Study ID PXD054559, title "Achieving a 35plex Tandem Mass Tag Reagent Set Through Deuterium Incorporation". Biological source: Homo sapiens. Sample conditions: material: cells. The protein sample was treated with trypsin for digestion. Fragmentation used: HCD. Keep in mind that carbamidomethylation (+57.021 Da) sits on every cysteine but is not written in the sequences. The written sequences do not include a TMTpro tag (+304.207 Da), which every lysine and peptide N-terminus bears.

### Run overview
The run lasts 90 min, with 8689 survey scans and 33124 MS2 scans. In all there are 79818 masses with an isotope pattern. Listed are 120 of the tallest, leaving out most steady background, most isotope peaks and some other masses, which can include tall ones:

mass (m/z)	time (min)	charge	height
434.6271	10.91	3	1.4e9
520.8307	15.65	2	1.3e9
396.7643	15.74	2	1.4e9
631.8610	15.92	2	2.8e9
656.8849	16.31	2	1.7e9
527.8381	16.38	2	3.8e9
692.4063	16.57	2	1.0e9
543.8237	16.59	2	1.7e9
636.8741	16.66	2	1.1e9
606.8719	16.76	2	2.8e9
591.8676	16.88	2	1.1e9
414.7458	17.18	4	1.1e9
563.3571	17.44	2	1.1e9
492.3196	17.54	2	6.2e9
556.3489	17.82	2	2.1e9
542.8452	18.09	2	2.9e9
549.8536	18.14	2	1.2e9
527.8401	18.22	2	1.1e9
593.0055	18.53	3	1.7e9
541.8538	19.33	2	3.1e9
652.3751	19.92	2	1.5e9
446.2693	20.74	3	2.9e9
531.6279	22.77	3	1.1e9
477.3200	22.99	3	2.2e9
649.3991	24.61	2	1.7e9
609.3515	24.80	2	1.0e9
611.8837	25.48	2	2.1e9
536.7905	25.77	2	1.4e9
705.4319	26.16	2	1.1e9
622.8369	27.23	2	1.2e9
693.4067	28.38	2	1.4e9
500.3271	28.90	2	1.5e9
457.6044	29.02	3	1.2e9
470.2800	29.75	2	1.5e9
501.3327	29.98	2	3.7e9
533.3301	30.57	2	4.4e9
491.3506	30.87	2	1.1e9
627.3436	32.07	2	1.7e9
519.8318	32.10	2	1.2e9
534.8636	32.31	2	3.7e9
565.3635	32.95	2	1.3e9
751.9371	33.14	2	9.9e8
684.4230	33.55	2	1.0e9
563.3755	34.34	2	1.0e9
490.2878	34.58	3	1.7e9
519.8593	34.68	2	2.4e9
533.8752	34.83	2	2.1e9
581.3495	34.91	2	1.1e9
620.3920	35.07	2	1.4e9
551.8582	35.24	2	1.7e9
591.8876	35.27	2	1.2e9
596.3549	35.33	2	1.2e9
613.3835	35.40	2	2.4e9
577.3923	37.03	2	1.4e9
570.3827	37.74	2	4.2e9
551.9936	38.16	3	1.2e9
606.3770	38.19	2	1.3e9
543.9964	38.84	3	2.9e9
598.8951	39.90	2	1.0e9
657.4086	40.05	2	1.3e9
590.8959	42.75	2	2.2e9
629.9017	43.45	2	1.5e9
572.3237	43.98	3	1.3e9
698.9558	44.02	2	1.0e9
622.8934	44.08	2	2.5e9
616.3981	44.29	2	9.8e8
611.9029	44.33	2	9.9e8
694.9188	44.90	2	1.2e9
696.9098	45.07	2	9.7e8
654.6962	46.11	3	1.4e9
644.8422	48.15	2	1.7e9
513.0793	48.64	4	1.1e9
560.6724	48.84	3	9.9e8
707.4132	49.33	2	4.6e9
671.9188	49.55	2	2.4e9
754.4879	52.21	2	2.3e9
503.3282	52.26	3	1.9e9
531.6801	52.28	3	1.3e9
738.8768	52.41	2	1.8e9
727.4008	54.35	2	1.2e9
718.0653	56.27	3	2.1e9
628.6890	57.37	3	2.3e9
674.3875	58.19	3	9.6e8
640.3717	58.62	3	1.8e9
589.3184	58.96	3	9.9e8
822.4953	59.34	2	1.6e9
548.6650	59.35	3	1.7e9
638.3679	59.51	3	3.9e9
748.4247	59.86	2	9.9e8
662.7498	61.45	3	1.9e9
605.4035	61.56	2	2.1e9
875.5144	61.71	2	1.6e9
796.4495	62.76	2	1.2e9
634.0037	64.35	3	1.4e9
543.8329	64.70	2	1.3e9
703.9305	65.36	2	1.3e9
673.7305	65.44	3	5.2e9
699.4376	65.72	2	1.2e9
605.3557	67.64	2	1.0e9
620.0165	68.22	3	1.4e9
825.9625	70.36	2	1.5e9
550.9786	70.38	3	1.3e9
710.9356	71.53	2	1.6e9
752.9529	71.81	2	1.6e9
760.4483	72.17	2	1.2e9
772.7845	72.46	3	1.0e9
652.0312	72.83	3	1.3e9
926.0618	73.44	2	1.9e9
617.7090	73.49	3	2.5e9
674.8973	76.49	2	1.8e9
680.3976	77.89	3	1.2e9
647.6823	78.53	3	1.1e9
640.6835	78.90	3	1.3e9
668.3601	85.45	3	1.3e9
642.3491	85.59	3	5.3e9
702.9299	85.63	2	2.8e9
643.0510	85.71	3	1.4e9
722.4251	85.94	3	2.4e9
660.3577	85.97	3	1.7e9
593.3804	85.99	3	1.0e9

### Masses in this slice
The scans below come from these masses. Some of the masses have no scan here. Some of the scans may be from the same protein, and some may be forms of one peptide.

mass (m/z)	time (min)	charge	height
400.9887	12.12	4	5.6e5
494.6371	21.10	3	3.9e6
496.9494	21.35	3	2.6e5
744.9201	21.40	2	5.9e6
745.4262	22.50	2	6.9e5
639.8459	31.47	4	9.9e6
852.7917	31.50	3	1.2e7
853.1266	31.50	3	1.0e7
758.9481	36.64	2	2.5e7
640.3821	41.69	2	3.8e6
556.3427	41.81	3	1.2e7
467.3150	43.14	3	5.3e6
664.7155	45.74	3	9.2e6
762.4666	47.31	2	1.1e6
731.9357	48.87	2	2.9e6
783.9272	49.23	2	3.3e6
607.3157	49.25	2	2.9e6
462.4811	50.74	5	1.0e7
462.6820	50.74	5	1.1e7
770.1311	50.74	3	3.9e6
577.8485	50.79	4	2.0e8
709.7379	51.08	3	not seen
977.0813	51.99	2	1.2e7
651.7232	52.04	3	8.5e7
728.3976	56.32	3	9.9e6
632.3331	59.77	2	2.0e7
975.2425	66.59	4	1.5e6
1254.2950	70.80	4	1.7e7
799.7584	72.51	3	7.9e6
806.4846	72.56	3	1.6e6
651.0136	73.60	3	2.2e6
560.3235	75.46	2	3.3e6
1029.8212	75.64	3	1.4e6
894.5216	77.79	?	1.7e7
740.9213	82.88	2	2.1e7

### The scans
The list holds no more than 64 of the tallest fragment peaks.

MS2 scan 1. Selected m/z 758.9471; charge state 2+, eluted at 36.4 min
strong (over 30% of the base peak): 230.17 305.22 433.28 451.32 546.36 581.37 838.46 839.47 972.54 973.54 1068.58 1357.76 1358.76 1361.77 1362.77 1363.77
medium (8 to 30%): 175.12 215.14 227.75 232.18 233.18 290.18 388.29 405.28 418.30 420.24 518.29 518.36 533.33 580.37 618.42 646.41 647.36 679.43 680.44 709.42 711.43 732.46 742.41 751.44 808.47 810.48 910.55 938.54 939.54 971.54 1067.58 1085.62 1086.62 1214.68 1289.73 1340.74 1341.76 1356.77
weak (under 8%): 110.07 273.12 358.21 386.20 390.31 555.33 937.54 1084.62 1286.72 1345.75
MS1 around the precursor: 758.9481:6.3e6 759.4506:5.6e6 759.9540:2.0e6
Fragment annotation:
ion	m/z
y1	451.32
y2	580.37
y3	679.43
y4	808.47
y5	971.54
y6	1084.62
b1	433.28
b2	546.36
b3	709.42
b4	838.46
b5	937.54
a1	405.28
a2	518.36
intact tag	305.22
Suggested sequence: QIYEVEK
Conf.: 0.99
Could also be: nothing close

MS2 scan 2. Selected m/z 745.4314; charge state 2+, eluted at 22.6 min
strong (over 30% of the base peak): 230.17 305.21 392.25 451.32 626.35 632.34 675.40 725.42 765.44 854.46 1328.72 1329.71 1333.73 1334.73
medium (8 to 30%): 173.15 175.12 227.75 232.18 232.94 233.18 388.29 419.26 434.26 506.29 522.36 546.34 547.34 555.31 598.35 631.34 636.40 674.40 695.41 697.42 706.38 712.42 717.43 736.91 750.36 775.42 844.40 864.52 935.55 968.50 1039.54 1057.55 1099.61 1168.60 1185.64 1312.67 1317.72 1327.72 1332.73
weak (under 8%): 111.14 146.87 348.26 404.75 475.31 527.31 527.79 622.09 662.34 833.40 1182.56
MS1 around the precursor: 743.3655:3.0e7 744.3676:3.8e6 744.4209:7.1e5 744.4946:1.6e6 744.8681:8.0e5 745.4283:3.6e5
Fragment annotation:
ion	m/z
y1	451.32
y2	522.36
y3	636.40
y4	765.44
y5	864.52
y6	935.55
b1	392.25
b2	555.31
b3	626.35
b4	725.42
b5	854.46
b6	968.50
b7	1039.54
a2	527.31
a3	598.35
a4	697.42
intact tag	305.21
Suggested sequence: SYAVENAK
Conf.: 0.99
Could also be: nothing close

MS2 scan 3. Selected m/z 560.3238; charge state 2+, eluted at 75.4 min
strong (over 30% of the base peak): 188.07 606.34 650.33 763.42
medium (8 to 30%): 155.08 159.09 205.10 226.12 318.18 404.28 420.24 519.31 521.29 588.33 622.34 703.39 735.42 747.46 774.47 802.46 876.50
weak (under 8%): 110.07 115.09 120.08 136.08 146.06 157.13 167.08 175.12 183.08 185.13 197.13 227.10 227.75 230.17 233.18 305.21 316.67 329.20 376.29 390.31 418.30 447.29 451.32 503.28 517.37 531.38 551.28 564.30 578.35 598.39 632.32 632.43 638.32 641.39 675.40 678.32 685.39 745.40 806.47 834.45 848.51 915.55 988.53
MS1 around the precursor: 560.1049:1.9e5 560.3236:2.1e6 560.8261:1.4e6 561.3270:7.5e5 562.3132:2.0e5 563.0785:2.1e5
Fragment annotation:
ion	m/z
y1	205.10
y2	318.18
b1	404.28
b2	519.31
b3	606.34
b4	703.39
b5	802.46
b6	915.55
b3-H2O	588.33
b4-H2O	685.39
a1	376.29
a3	578.35
a4	675.40
a5	774.47
W immonium	159.09
intact tag	305.21
Suggested sequence: VDSPVLW
Conf.: 0.99
Could also be: nothing close

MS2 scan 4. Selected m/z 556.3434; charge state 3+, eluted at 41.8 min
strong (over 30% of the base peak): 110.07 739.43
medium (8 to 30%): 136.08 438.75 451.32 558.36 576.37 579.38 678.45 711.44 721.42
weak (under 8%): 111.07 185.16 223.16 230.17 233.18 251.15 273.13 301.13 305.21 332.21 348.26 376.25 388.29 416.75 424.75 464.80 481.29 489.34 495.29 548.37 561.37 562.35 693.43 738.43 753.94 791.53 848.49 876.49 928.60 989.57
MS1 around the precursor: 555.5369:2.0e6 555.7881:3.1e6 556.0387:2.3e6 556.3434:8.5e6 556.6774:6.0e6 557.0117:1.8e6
Fragment annotation:
ion	m/z
y1	451.32
y2	579.38
y3	678.45
y4	791.53
y5	928.60
y5++	464.80
b1	376.25
b2	489.34
b3	576.37
b4	739.43
b5	876.49
b5++	438.75
b6	989.57
b6++	495.29
y2-H2O	561.37
y2-NH3	562.35
b3-H2O	558.36
b4-H2O	721.42
a1	348.26
a3	548.37
a4	711.44
a5	848.49
HL-CO internal	223.16
HL internal	251.15
YH-CO internal	273.13
YH internal	301.13
H immonium	110.07
Y immonium	136.08
intact tag	305.21
Suggested sequence: AISYHLVQK
Conf.: 0.99
Could also be: nothing close

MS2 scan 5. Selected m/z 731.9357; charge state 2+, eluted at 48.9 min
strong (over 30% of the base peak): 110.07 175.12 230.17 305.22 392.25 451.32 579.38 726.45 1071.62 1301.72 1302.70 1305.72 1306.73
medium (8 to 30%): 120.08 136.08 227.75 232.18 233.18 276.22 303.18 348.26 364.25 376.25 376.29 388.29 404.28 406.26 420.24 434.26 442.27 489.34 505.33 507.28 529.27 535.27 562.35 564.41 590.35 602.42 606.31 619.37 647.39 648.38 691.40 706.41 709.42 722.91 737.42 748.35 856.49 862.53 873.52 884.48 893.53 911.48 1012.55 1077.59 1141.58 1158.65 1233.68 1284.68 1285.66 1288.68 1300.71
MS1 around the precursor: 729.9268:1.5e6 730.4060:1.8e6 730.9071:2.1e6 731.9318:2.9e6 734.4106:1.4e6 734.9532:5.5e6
Fragment annotation:
ion	m/z
y1	451.32
y2	579.38
y3	726.45
y4	873.52
y6	1071.62
b1	392.25
b3	590.35
b4	737.42
b5	884.48
b6	1012.55
y3-NH3	709.42
y4-NH3	856.49
a1	364.25
a3	562.35
F immonium	120.08
intact tag	305.22
Suggested sequence: SPTFFQK
Conf.: 0.98
Could also be: nothing close

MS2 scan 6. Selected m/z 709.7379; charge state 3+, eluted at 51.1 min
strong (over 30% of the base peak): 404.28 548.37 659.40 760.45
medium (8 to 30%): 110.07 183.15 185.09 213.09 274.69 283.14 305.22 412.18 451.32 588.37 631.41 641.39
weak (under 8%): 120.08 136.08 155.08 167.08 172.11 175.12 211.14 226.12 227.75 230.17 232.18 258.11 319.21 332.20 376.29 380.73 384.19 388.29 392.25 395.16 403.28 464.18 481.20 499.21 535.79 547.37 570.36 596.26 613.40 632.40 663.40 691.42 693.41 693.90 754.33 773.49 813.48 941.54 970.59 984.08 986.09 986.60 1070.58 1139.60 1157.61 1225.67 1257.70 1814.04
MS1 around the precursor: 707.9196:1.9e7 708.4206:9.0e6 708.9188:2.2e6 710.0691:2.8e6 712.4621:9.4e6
Fragment annotation:
ion	m/z
y1	451.32
y2	548.37
y2++	274.69
y3	663.40
y3++	332.20
y4	760.45
y4++	380.73
y6	970.59
b1	404.28
b3	588.37
b4	659.40
b6	813.48
b7	941.54
b8	1070.58
b9	1157.61
b3-H2O	570.36
b4-H2O	641.39
b9-H2O	1139.60
a1	376.29
a4	631.41
PG internal	155.08
PS-H2O internal	167.08
PI-CO internal	183.15
PS internal	185.09
PI internal	211.14
PD internal	213.09
APG internal	226.12
QE internal	258.11
PGQ internal	283.14
PGQE internal	412.18
PGQES internal	499.21
PGQESP internal	596.26
intact tag	305.22
Suggested sequence: VPSAPGQESPIPDPK
Conf.: 0.99
Could also be: nothing close

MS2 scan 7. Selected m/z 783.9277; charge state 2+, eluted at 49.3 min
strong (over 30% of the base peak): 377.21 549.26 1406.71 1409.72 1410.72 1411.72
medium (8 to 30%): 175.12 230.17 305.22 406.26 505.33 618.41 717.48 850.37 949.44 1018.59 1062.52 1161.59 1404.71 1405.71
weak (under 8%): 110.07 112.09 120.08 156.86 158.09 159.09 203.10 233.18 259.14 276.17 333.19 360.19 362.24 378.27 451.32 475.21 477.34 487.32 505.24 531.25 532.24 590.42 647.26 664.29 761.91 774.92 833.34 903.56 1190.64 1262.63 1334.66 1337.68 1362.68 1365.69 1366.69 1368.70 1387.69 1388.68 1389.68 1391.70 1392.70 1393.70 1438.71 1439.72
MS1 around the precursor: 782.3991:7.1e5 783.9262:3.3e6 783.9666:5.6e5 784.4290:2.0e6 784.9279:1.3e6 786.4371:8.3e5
Fragment annotation:
ion	m/z
y1	175.12
y2	276.17
y3	377.21
y5	549.26
y6	664.29
y7	850.37
y8	949.44
y9	1062.52
y10	1161.59
b1	406.26
b2	505.33
b3	618.41
b4	717.48
b5	903.56
b6	1018.59
b8	1190.64
y1-NH3	158.09
y2-NH3	259.14
y3-NH3	360.19
y4-NH3	475.21
y5-H2O	531.25
y5-NH3	532.24
y6-NH3	647.26
y7-NH3	833.34
b2-H2O	487.32
a1	378.27
a2	477.34
a3	590.42
parent-H2O++	774.92
TT internal	203.10
R-NH3 immonium	112.09
W immonium	159.09
intact tag	305.22
Suggested sequence: TVIVWDGDTTR
Conf.: 0.99
Could also be: nothing close

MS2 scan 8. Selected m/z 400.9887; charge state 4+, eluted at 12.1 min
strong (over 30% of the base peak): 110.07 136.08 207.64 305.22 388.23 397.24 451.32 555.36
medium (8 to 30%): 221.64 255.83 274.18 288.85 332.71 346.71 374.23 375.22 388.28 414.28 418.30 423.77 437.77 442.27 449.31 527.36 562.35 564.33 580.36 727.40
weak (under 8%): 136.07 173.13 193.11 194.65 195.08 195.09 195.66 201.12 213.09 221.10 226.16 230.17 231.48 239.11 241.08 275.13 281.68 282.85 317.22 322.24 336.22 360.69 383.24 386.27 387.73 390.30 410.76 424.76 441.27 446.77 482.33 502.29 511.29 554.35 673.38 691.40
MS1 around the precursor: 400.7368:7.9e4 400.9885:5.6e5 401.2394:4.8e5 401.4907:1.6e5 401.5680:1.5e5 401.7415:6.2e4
Fragment annotation:
ion	m/z
y1	451.32
y1++	226.16
y2	580.36
b1	418.30
b2	555.36
b3++	346.71
b3+++	231.48
b4++	397.24
b5++	446.77
b6++	511.29
y2-H2O	562.35
y2-H2O++	281.68
y3-H2O	691.40
b4-H2O++	388.23
b5-H2O++	437.77
b6-H2O++	502.29
a1	390.30
a2	527.36
TV-CO internal	173.13
TV internal	201.12
HT-H2O internal	221.10
HT internal	239.11
HH internal	275.13
H immonium	110.07
intact tag	305.22
Suggested sequence: IHHTVEEK
Conf.: 0.99
Could also be: nothing close

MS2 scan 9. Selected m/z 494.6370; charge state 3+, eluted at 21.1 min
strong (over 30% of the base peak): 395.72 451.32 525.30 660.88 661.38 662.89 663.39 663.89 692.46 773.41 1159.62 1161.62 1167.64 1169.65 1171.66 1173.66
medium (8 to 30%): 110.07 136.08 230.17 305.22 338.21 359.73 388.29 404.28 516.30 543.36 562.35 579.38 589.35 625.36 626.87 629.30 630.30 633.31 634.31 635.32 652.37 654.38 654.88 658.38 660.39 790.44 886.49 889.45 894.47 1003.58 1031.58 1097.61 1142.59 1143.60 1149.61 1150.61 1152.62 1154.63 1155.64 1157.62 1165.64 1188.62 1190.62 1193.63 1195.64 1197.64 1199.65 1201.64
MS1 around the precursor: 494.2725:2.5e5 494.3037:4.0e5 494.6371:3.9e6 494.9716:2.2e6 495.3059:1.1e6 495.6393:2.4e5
Fragment annotation:
ion	m/z
y1	451.32
y2	579.38
y3	692.46
b1	404.28
b3++	338.21
b4	790.44
b4++	395.72
b6	1031.58
b6++	516.30
y2-NH3	562.35
b2-NH3	543.36
b3-NH3	658.38
b4-NH3	773.41
b5-NH3	886.49
a6	1003.58
intact tag	305.22
Suggested sequence: VRDDLQK
Conf.: 0.99
Could also be: nothing close

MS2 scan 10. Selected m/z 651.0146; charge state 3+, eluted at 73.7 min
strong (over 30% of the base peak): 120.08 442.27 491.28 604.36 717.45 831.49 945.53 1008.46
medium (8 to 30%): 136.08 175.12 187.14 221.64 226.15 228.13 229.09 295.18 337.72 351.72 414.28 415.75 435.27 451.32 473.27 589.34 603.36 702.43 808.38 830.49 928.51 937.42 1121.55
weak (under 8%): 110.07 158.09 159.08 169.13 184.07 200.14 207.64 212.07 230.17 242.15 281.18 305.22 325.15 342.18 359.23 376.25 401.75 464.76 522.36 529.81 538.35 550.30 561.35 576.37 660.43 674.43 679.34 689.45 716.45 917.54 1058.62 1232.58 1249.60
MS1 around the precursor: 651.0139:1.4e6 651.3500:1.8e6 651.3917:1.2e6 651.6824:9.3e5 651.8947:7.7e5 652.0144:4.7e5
Fragment annotation:
ion	m/z
y1	175.12
y3	435.27
y4	550.30
y5	679.34
y6	808.38
y7	937.42
y8	1008.46
y9	1121.55
y10	1249.60
b1	442.27
b1++	221.64
b2	589.34
b2++	295.18
b3	702.43
b3++	351.72
b4	830.49
b4++	415.75
y1-NH3	158.09
y10-NH3	1232.58
a1	414.28
a2	561.35
a3	674.43
LQ internal	242.15
H immonium	110.07
F immonium	120.08
intact tag	305.22
Suggested sequence: HFLQIAEEEDFLR
Conf.: 0.99
Could also be: nothing close

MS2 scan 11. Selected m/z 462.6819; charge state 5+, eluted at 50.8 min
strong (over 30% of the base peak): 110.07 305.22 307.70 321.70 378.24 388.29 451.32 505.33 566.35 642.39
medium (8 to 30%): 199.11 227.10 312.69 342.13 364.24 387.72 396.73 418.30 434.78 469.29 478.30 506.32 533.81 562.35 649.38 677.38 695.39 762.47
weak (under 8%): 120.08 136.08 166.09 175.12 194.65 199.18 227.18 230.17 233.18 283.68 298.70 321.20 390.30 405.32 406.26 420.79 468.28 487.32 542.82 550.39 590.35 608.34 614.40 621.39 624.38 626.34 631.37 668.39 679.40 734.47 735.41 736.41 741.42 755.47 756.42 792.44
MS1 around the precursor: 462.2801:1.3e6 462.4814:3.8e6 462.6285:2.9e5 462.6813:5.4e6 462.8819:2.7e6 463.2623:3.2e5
Fragment annotation:
ion	m/z
y1	451.32
y2	566.35
y2++	283.68
y3	695.39
y4	792.44
y4++	396.73
b1	418.30
b2	505.33
b3	642.39
b3++	321.70
b4	755.47
b4++	378.24
b5++	434.78
b6++	478.30
b7++	542.82
b8+++	506.32
y3-H2O	677.38
y4-H2O++	387.72
y6-H2O++	668.39
b2-H2O	487.32
b3-H2O	624.38
b3-H2O++	312.69
b6-H2O++	469.29
b7-H2O++	533.81
a1	390.30
a3	614.40
PE-CO internal	199.11
LL-CO internal	199.18
PE internal	227.10
LL internal	227.18
PED internal	342.13
EK internal	562.35
SEK-H2O internal	631.37
SEK internal	649.38
LSEK internal	762.47
H immonium	110.07
intact tag	305.22
Suggested sequence: LSHLLSEKPEDK picked at isotope +1
Conf.: 0.99
Could also be: nothing close

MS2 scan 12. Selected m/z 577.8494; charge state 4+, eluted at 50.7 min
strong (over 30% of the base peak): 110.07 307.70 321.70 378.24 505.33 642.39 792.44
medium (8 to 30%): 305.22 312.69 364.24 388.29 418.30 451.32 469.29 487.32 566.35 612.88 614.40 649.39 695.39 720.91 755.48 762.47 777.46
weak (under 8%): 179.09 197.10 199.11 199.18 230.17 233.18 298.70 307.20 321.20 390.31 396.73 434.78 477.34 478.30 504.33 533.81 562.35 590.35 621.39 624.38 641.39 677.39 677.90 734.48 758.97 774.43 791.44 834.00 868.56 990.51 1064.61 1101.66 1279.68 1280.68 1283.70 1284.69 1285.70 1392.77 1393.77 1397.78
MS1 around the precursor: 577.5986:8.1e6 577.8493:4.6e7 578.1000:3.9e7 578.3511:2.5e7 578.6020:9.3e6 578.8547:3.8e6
Fragment annotation:
ion	m/z
y1	451.32
y2	566.35
y3	695.39
y4	792.44
y4++	396.73
y5++	612.88
y7++	720.91
y8++	777.46
y9++	834.00
b1	418.30
b2	505.33
b3	642.39
b3++	321.70
b4	755.48
b4++	378.24
b5	868.56
b5++	434.78
b6++	478.30
b8++	758.97
y4-H2O	774.43
b2-H2O	487.32
b3-H2O	624.38
b3-H2O++	312.69
b6-H2O++	469.29
b7-H2O++	533.81
a1	390.31
a2	477.34
a3	614.40
EK internal	562.35
SEK internal	649.39
LSEK internal	762.47
H immonium	110.07
intact tag	305.22
Suggested sequence: LSHLLSEKPEDK
Conf.: 0.99
Could also be: nothing close

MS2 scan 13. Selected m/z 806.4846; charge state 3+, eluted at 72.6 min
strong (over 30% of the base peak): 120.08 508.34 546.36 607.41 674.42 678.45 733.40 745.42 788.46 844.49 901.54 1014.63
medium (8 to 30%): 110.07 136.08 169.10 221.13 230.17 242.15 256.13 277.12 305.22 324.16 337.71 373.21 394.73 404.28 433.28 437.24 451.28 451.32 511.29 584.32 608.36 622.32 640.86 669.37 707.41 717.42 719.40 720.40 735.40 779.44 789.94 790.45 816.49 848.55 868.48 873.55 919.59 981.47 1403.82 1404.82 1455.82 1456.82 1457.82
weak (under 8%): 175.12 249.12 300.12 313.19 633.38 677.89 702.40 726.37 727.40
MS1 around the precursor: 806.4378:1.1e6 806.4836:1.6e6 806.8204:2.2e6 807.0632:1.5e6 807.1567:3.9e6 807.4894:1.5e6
Fragment annotation: none
Suggested sequence: unidentified

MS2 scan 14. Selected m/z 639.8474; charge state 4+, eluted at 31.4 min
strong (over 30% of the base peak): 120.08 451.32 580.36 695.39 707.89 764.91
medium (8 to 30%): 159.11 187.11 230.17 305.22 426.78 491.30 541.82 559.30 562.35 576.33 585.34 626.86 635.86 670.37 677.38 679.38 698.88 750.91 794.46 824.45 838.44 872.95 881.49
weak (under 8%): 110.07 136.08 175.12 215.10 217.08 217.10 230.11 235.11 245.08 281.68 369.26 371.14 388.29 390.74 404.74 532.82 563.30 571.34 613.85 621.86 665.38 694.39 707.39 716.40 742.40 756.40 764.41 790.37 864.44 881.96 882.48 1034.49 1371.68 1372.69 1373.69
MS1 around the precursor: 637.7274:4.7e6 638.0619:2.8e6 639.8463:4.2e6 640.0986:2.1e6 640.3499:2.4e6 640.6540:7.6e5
Fragment annotation:
ion	m/z
y1	451.32
y2	580.36
y3	695.39
y4	794.46
y5	881.49
b1++	369.26
b2++	426.78
b3++	491.30
b4++	541.82
b5++	585.34
b6++	635.86
b7++	679.38
b8++	707.89
b9++	764.91
b10++	838.44
b11++	881.96
y2-H2O	562.35
y2-H2O++	281.68
y3-H2O	677.38
b4-H2O++	532.82
b5-H2O++	576.33
b6-H2O++	626.86
b7-H2O++	670.37
b8-H2O++	698.88
b9-NH3++	756.40
b11-H2O++	872.95
SV-CO internal	159.11
SV internal	187.11
VD internal	215.10
DE-CO internal	217.08
FS-H2O internal	217.10
FS internal	235.11
DE internal	245.08
F immonium	120.08
intact tag	305.22
Suggested sequence: KDETSTSGNFSVDEK
Conf.: 0.99
Could also be: nothing close

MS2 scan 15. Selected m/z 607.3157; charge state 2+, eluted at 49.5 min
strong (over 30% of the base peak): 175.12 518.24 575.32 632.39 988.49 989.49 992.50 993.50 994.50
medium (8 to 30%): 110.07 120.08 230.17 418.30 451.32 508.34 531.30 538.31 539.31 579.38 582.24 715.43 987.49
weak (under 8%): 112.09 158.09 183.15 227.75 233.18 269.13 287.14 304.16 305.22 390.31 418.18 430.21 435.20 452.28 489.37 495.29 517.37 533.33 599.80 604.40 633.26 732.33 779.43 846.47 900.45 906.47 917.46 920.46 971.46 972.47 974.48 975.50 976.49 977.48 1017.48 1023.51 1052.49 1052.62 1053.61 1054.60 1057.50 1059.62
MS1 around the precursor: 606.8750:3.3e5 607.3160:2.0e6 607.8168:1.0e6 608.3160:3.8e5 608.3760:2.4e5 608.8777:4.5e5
Fragment annotation:
ion	m/z
y1	175.12
y2	304.16
y3	435.20
y4	582.24
b1	418.30
b2	517.37
b3	632.39
b4	779.43
y1-NH3	158.09
y2-NH3	287.14
y3-NH3	418.18
y4-CH4SO	518.24
y5-CH4SO	633.26
y6-CH4SO	732.33
b4-CH4SO	715.43
b5-CH4SO	846.47
a1	390.31
a2	489.37
a3	604.40
parent-CH4SO++	575.32
R-NH3 immonium	112.09
intact tag	305.22
Suggested sequence: LVDM(ox)MER
Conf.: 0.99
Could also be: nothing close

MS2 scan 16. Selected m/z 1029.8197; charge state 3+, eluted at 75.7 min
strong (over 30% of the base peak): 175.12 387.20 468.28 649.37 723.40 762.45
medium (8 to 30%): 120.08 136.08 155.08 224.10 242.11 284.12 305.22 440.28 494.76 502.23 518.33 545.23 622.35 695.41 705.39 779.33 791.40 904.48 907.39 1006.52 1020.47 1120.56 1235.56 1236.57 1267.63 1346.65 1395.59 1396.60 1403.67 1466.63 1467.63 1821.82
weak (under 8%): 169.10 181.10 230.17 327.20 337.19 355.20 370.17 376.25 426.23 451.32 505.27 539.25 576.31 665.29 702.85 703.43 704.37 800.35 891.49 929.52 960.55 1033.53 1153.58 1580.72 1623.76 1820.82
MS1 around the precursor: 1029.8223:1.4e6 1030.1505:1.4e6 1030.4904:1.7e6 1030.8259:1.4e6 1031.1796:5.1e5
Fragment annotation:
ion	m/z
y1	175.12
y3	387.20
y4	502.23
y5	665.29
y6	779.33
y7	907.39
y8	1020.47
y10	1235.56
y11	1395.59
y12	1466.63
y16	1820.82
b1	468.28
b3	622.35
b4	723.40
b6	891.49
b7	1006.52
b8	1153.58
b9	1267.63
y3-NH3	370.17
b4-H2O	705.39
b11-H2O	1403.67
a1	440.28
a4	695.41
PG internal	155.08
PA internal	169.10
PGS-H2O internal	224.10
PGS internal	242.11
PAD internal	284.12
PGSL internal	355.20
PGSLA internal	426.23
PGTPAD internal	539.25
PADFN internal	545.23
F immonium	120.08
Y immonium	136.08
intact tag	305.22
y10 isotope	1236.57
y11 isotope	1396.60
y12 isotope	1467.63
y16 isotope	1821.82
Suggested sequence: YPGTPADFNPGSLACSQLQNYDPDR
Conf.: 0.99
Could also be: nothing close

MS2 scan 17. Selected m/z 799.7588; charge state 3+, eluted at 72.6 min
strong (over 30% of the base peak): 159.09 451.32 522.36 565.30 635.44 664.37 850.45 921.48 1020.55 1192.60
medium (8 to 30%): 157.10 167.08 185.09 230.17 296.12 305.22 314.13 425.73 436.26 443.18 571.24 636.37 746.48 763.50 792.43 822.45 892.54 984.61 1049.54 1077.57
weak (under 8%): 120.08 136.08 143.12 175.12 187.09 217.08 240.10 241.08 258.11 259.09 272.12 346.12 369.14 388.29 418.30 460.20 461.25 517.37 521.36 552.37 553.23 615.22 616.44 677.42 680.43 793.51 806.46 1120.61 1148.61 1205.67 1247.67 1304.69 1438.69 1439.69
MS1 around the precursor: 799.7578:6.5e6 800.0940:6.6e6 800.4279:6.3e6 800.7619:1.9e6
Fragment annotation:
ion	m/z
y1	451.32
y2	522.36
y3	635.44
y4	763.50
y5	892.54
y8	1205.67
b1	436.26
b2	565.30
b3	664.37
b4	850.45
b5	921.48
b6	1020.55
b7	1077.57
b8	1192.60
y4-NH3	746.48
a3	636.37
a4	822.45
VG internal	157.10
PS-H2O internal	167.08
PS internal	185.09
SE internal	217.08
EQ-H2O internal	240.10
EE-H2O internal	241.08
EQ internal	258.11
EE internal	259.09
VGD internal	272.12
PSE-H2O internal	296.12
PSE internal	314.13
SEE internal	346.12
PSEE internal	443.18
PSEEQ internal	571.24
W immonium	159.09
intact tag	305.22
Suggested sequence: MEVWAVGDPSEEQLAK
Conf.: 0.99
Could also be: nothing close

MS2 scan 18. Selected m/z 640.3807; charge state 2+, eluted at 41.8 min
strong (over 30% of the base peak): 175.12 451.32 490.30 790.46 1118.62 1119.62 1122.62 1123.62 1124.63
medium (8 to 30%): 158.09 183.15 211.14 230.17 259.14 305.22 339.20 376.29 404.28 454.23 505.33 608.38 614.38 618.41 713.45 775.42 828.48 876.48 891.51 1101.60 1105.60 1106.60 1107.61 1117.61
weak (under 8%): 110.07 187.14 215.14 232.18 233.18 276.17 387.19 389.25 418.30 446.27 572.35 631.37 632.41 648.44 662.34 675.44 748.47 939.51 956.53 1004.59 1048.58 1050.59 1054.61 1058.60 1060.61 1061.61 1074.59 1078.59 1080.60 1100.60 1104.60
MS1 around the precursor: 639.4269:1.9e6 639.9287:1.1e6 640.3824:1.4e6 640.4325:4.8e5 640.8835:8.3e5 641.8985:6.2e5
Fragment annotation:
ion	m/z
y1	175.12
y2	276.17
y3	389.25
y4	490.30
y6	662.34
y7	775.42
y8	876.48
b1	404.28
b2	505.33
b3	618.41
b4	675.44
b5	790.46
b6	891.51
b7	1004.59
y1-NH3	158.09
y2-NH3	259.14
a1	376.29
parent-H2O++	631.37
TLGD internal	387.19
intact tag	305.22
Suggested sequence: VTLGDTLTR
Conf.: 0.99
Could also be: nothing close

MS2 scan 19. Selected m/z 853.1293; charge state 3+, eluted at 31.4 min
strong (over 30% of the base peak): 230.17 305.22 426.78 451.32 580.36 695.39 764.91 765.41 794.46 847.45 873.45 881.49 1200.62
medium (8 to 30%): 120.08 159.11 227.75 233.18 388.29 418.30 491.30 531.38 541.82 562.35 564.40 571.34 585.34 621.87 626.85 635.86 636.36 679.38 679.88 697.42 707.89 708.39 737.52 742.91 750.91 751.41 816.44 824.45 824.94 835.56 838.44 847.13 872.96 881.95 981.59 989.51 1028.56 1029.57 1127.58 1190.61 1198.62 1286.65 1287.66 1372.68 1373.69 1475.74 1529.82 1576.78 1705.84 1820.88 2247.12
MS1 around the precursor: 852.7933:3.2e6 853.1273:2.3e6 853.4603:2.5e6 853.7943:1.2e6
Fragment annotation:
ion	m/z
y1	451.32
y2	580.36
y3	695.39
y4	794.46
y5	881.49
y6	1028.56
y9	1286.65
b1	737.52
b2++	426.78
b3	981.59
b3++	491.30
b4++	541.82
b5++	585.34
b6++	635.86
b7++	679.38
b8++	707.89
b9++	764.91
b10++	838.44
b11++	881.95
y2-H2O	562.35
b6-H2O++	626.85
b11-H2O++	872.96
b11-NH3++	873.45
parent-NH3+++	847.13
F immonium	120.08
intact tag	305.22
b6++ isotope	636.36
b8++ isotope	708.39
b9++ isotope	765.41
parent-NH3+++ isotope	847.45
y6 isotope	1029.57
y9 isotope	1287.66
Suggested sequence: KDETSTSGNFSVDEK picked at isotope +1
Conf.: 0.99
Could also be: nothing close

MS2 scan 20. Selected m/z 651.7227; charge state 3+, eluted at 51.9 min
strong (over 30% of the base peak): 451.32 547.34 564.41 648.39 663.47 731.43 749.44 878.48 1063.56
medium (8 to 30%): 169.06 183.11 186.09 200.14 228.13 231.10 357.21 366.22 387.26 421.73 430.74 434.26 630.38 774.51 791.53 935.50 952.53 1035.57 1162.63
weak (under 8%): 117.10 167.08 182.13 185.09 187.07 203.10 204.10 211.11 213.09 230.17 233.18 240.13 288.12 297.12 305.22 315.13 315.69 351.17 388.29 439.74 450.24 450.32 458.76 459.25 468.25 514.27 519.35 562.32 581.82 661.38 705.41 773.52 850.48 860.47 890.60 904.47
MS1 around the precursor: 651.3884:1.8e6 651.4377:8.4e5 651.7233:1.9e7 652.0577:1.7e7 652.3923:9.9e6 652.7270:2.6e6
Fragment annotation:
ion	m/z
y1	451.32
y2	564.41
y3	663.47
y4	791.53
y5	890.60
b1	434.26
b2	547.34
b3	648.39
b4	749.44
b5	878.48
b6	935.50
b7	1063.56
b8	1162.63
y4-H2O	773.52
y4-NH3	774.51
b3-H2O	630.38
b4-H2O	731.43
b5-H2O	860.47
a2	519.35
a5	850.48
a7	1035.57
EG-H2O internal	169.06
TT-H2O internal	185.09
GQ internal	186.09
EG internal	187.07
QV-CO internal	200.14
TT internal	203.10
TE-H2O internal	213.09
QV internal	228.13
TE internal	231.10
TEG internal	288.12
EGQ-H2O internal	297.12
EGQ internal	315.13
intact tag	305.22
Suggested sequence: EITTEGQVQVLK
Conf.: 0.99
Could also be: nothing close

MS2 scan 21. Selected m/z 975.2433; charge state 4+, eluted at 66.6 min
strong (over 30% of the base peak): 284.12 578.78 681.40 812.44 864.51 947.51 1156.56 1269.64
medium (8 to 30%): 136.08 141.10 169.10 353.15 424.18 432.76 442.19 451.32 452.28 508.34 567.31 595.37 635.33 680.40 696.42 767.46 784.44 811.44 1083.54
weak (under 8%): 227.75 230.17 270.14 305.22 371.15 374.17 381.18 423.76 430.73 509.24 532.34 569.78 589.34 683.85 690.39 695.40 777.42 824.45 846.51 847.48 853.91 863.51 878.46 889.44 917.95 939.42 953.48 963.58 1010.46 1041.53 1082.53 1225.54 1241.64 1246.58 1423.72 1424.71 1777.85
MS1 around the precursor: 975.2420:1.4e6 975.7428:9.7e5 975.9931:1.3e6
Fragment annotation:
ion	m/z
y1	451.32
y2	508.34
y3	595.37
y4	696.42
y5	767.46
y6	864.51
y6++	432.76
y7	963.58
b1	452.28
b2	589.34
b3	690.39
b4	777.42
b5	878.46
b6	1041.53
b7	1156.56
b7++	578.78
b8	1269.64
b8++	635.33
b9++	683.85
b10	1423.72
b13++	853.91
b14++	889.44
b15++	917.95
y6-H2O	846.51
y6-NH3	847.48
y6-H2O++	423.76
b5-H2O++	430.73
b7-H2O++	569.78
PA-CO internal	141.10
PA internal	169.10
PAT internal	270.14
GPE internal	284.12
PADS internal	371.15
PFE internal	374.17
PGPE internal	381.18
PADSA internal	442.19
PGPEGA internal	509.24
Y immonium	136.08
intact tag	305.22
Suggested sequence: FHTSTYDLPGPEGAGPFEASQPADSAVPATSGK
Conf.: 0.99
Could also be: nothing close

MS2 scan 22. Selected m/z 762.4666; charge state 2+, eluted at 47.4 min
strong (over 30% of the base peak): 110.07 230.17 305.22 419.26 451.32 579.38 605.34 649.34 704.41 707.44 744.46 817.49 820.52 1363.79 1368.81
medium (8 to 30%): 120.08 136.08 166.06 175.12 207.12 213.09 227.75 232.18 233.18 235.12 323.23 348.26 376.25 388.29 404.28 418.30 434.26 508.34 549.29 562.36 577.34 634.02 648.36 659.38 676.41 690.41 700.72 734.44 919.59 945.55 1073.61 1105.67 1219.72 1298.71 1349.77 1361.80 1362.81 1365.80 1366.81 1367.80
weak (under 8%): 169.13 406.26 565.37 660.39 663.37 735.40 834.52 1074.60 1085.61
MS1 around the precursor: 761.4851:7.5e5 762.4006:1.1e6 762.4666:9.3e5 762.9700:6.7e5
Fragment annotation:
ion	m/z
y1	451.32
y2	579.38
y3	707.44
y4	820.52
y5	919.59
y6	1105.67
b1	419.26
b2	605.34
b3	704.41
b4	817.49
b5	945.55
b6	1073.61
y2-NH3	562.36
y3-NH3	690.41
a2	577.34
a3	676.41
intact tag	305.22
Suggested sequence: NWVLQQK
Conf.: 0.99
Could also be: nothing close

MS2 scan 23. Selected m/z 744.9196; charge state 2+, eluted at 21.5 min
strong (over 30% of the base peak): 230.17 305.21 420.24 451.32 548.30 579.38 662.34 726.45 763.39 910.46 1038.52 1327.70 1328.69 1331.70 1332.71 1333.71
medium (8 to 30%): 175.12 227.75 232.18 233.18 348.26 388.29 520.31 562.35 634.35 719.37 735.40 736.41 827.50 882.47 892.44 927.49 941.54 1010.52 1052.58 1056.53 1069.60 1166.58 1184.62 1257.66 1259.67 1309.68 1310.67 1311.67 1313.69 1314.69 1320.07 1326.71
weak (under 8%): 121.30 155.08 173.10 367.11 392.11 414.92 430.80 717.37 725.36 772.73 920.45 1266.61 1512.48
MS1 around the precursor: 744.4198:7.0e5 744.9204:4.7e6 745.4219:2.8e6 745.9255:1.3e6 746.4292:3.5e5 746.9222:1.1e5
Fragment annotation:
ion	m/z
y1	451.32
y2	579.38
y3	726.45
y4	827.50
y5	941.54
y6	1069.60
b1	420.24
b2	548.30
b3	662.34
b4	763.39
b5	910.46
b6	1038.52
y2-NH3	562.35
y6-NH3	1052.58
b5-H2O	892.44
a2	520.31
a3	634.35
a4	735.40
a5	882.47
a6	1010.52
parent-NH3++	736.41
intact tag	305.21
Suggested sequence: DQNTFQK
Conf.: 0.99
Could also be: nothing close

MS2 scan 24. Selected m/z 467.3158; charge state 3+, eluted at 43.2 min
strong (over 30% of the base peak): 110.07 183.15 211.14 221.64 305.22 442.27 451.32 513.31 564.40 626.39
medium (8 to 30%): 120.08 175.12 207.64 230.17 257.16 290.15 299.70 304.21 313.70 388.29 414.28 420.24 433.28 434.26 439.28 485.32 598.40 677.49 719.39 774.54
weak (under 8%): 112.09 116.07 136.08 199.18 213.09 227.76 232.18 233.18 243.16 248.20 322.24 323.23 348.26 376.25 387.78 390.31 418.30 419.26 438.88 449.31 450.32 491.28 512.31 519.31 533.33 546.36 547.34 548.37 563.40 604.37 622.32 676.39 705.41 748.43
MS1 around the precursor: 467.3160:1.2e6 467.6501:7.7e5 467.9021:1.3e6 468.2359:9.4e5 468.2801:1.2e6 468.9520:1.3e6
Fragment annotation:
ion	m/z
y1	451.32
y2	564.40
y3	677.49
y4	774.54
y4++	387.78
b1	442.27
b1++	221.64
b2	513.31
b2++	257.16
b3	626.39
b3++	313.70
a1	414.28
a2	485.32
a3	598.40
IP-CO internal	183.15
IP internal	211.14
H immonium	110.07
intact tag	305.22
Suggested sequence: HAIPIIK
Conf.: 0.99
Could also be: nothing close

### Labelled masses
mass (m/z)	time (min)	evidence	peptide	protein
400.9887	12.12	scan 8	IHHTVEEK	ACIN1
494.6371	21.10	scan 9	VRDDLQK	AKAP9
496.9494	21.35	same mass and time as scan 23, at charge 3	DQNTFQK	TBRG4
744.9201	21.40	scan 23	DQNTFQK	TBRG4
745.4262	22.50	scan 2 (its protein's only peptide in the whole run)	SYAVENAK	WARS1 (rests on one peptide)
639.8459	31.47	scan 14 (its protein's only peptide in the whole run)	KDETSTSGNFSVDEK	GCFC2 (rests on one peptide)
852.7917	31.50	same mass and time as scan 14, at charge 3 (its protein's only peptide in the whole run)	KDETSTSGNFSVDEK	GCFC2 (rests on one peptide)
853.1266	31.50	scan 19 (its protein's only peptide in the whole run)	KDETSTSGNFSVDEK picked at isotope +1	GCFC2 (rests on one peptide)
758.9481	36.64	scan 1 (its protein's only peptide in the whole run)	QIYEVEK	MRPL1 (rests on one peptide)
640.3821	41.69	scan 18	VTLGDTLTR	ACIN1
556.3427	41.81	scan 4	AISYHLVQK	TBRG4
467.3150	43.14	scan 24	HAIPIIK	DDX3X (or a close relative)
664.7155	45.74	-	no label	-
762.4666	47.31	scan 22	NWVLQQK	AKAP9
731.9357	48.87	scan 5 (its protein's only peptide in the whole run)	SPTFFQK	TRIM37 (rests on one peptide)
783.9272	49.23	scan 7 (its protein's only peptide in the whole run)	TVIVWDGDTTR	WDR41 (rests on one peptide)
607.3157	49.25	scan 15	LVDM(ox)MER	DDX3X (or a close relative)
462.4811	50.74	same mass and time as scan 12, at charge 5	LSHLLSEKPEDK	TBRG4
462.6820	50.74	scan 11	LSHLLSEKPEDK picked at isotope +1	TBRG4
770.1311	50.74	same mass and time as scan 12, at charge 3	LSHLLSEKPEDK	TBRG4
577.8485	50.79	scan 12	LSHLLSEKPEDK	TBRG4
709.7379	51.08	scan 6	VPSAPGQESPIPDPK	MAP1A
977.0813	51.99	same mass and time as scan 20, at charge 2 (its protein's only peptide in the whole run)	EITTEGQVQVLK	IPO11 (rests on one peptide)
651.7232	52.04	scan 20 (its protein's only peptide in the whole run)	EITTEGQVQVLK	IPO11 (rests on one peptide)
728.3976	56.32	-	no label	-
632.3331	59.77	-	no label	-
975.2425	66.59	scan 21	FHTSTYDLPGPEGAGPFEASQPADSAVPATSGK	MAP1A
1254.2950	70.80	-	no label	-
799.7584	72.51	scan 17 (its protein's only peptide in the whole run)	MEVWAVGDPSEEQLAK	MEAK7 (rests on one peptide)
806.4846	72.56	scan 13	no label	-
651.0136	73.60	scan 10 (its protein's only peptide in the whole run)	HFLQIAEEEDFLR	KLHL26 (rests on one peptide)
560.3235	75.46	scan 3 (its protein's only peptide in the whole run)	VDSPVLW	OSBPL6 (rests on one peptide)
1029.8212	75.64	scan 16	YPGTPADFNPGSLACSQLQNYDPDR	AKAP9
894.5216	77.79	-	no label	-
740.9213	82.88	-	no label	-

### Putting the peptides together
- Scans 4, 11, 12 and 23: 3 peptides of FAST kinase domain-containing protein 4 (TBRG4, Q969Z0). These scans cover residues 107-118, 278-286 and 447-453 of its 631 residues.
- Scans 6 and 21: 2 peptides of Microtubule-associated protein 1A (MAP1A, P78559). These scans cover residues 768-800 and 1810-1824 of its 2803 residues.
- Scans 8 and 18: 2 peptides of Apoptotic chromatin condensation inducer in the nucleus (ACIN1, Q9UKV3). These scans cover residues 762-769 and 971-979 of its 1341 residues.
- Scans 9, 16 and 22: 3 peptides of A-kinase anchor protein 9 (AKAP9, Q99996). These scans cover residues 2015-2021, 3479-3485 and 3850-3874 of its 3907 residues.
- Scans 15 and 24: 2 peptides of ATP-dependent RNA helicase DDX3X (DDX3X, O00571). These scans cover residues 209-215 and 327-333 of its 662 residues. Each could also come from a close relative.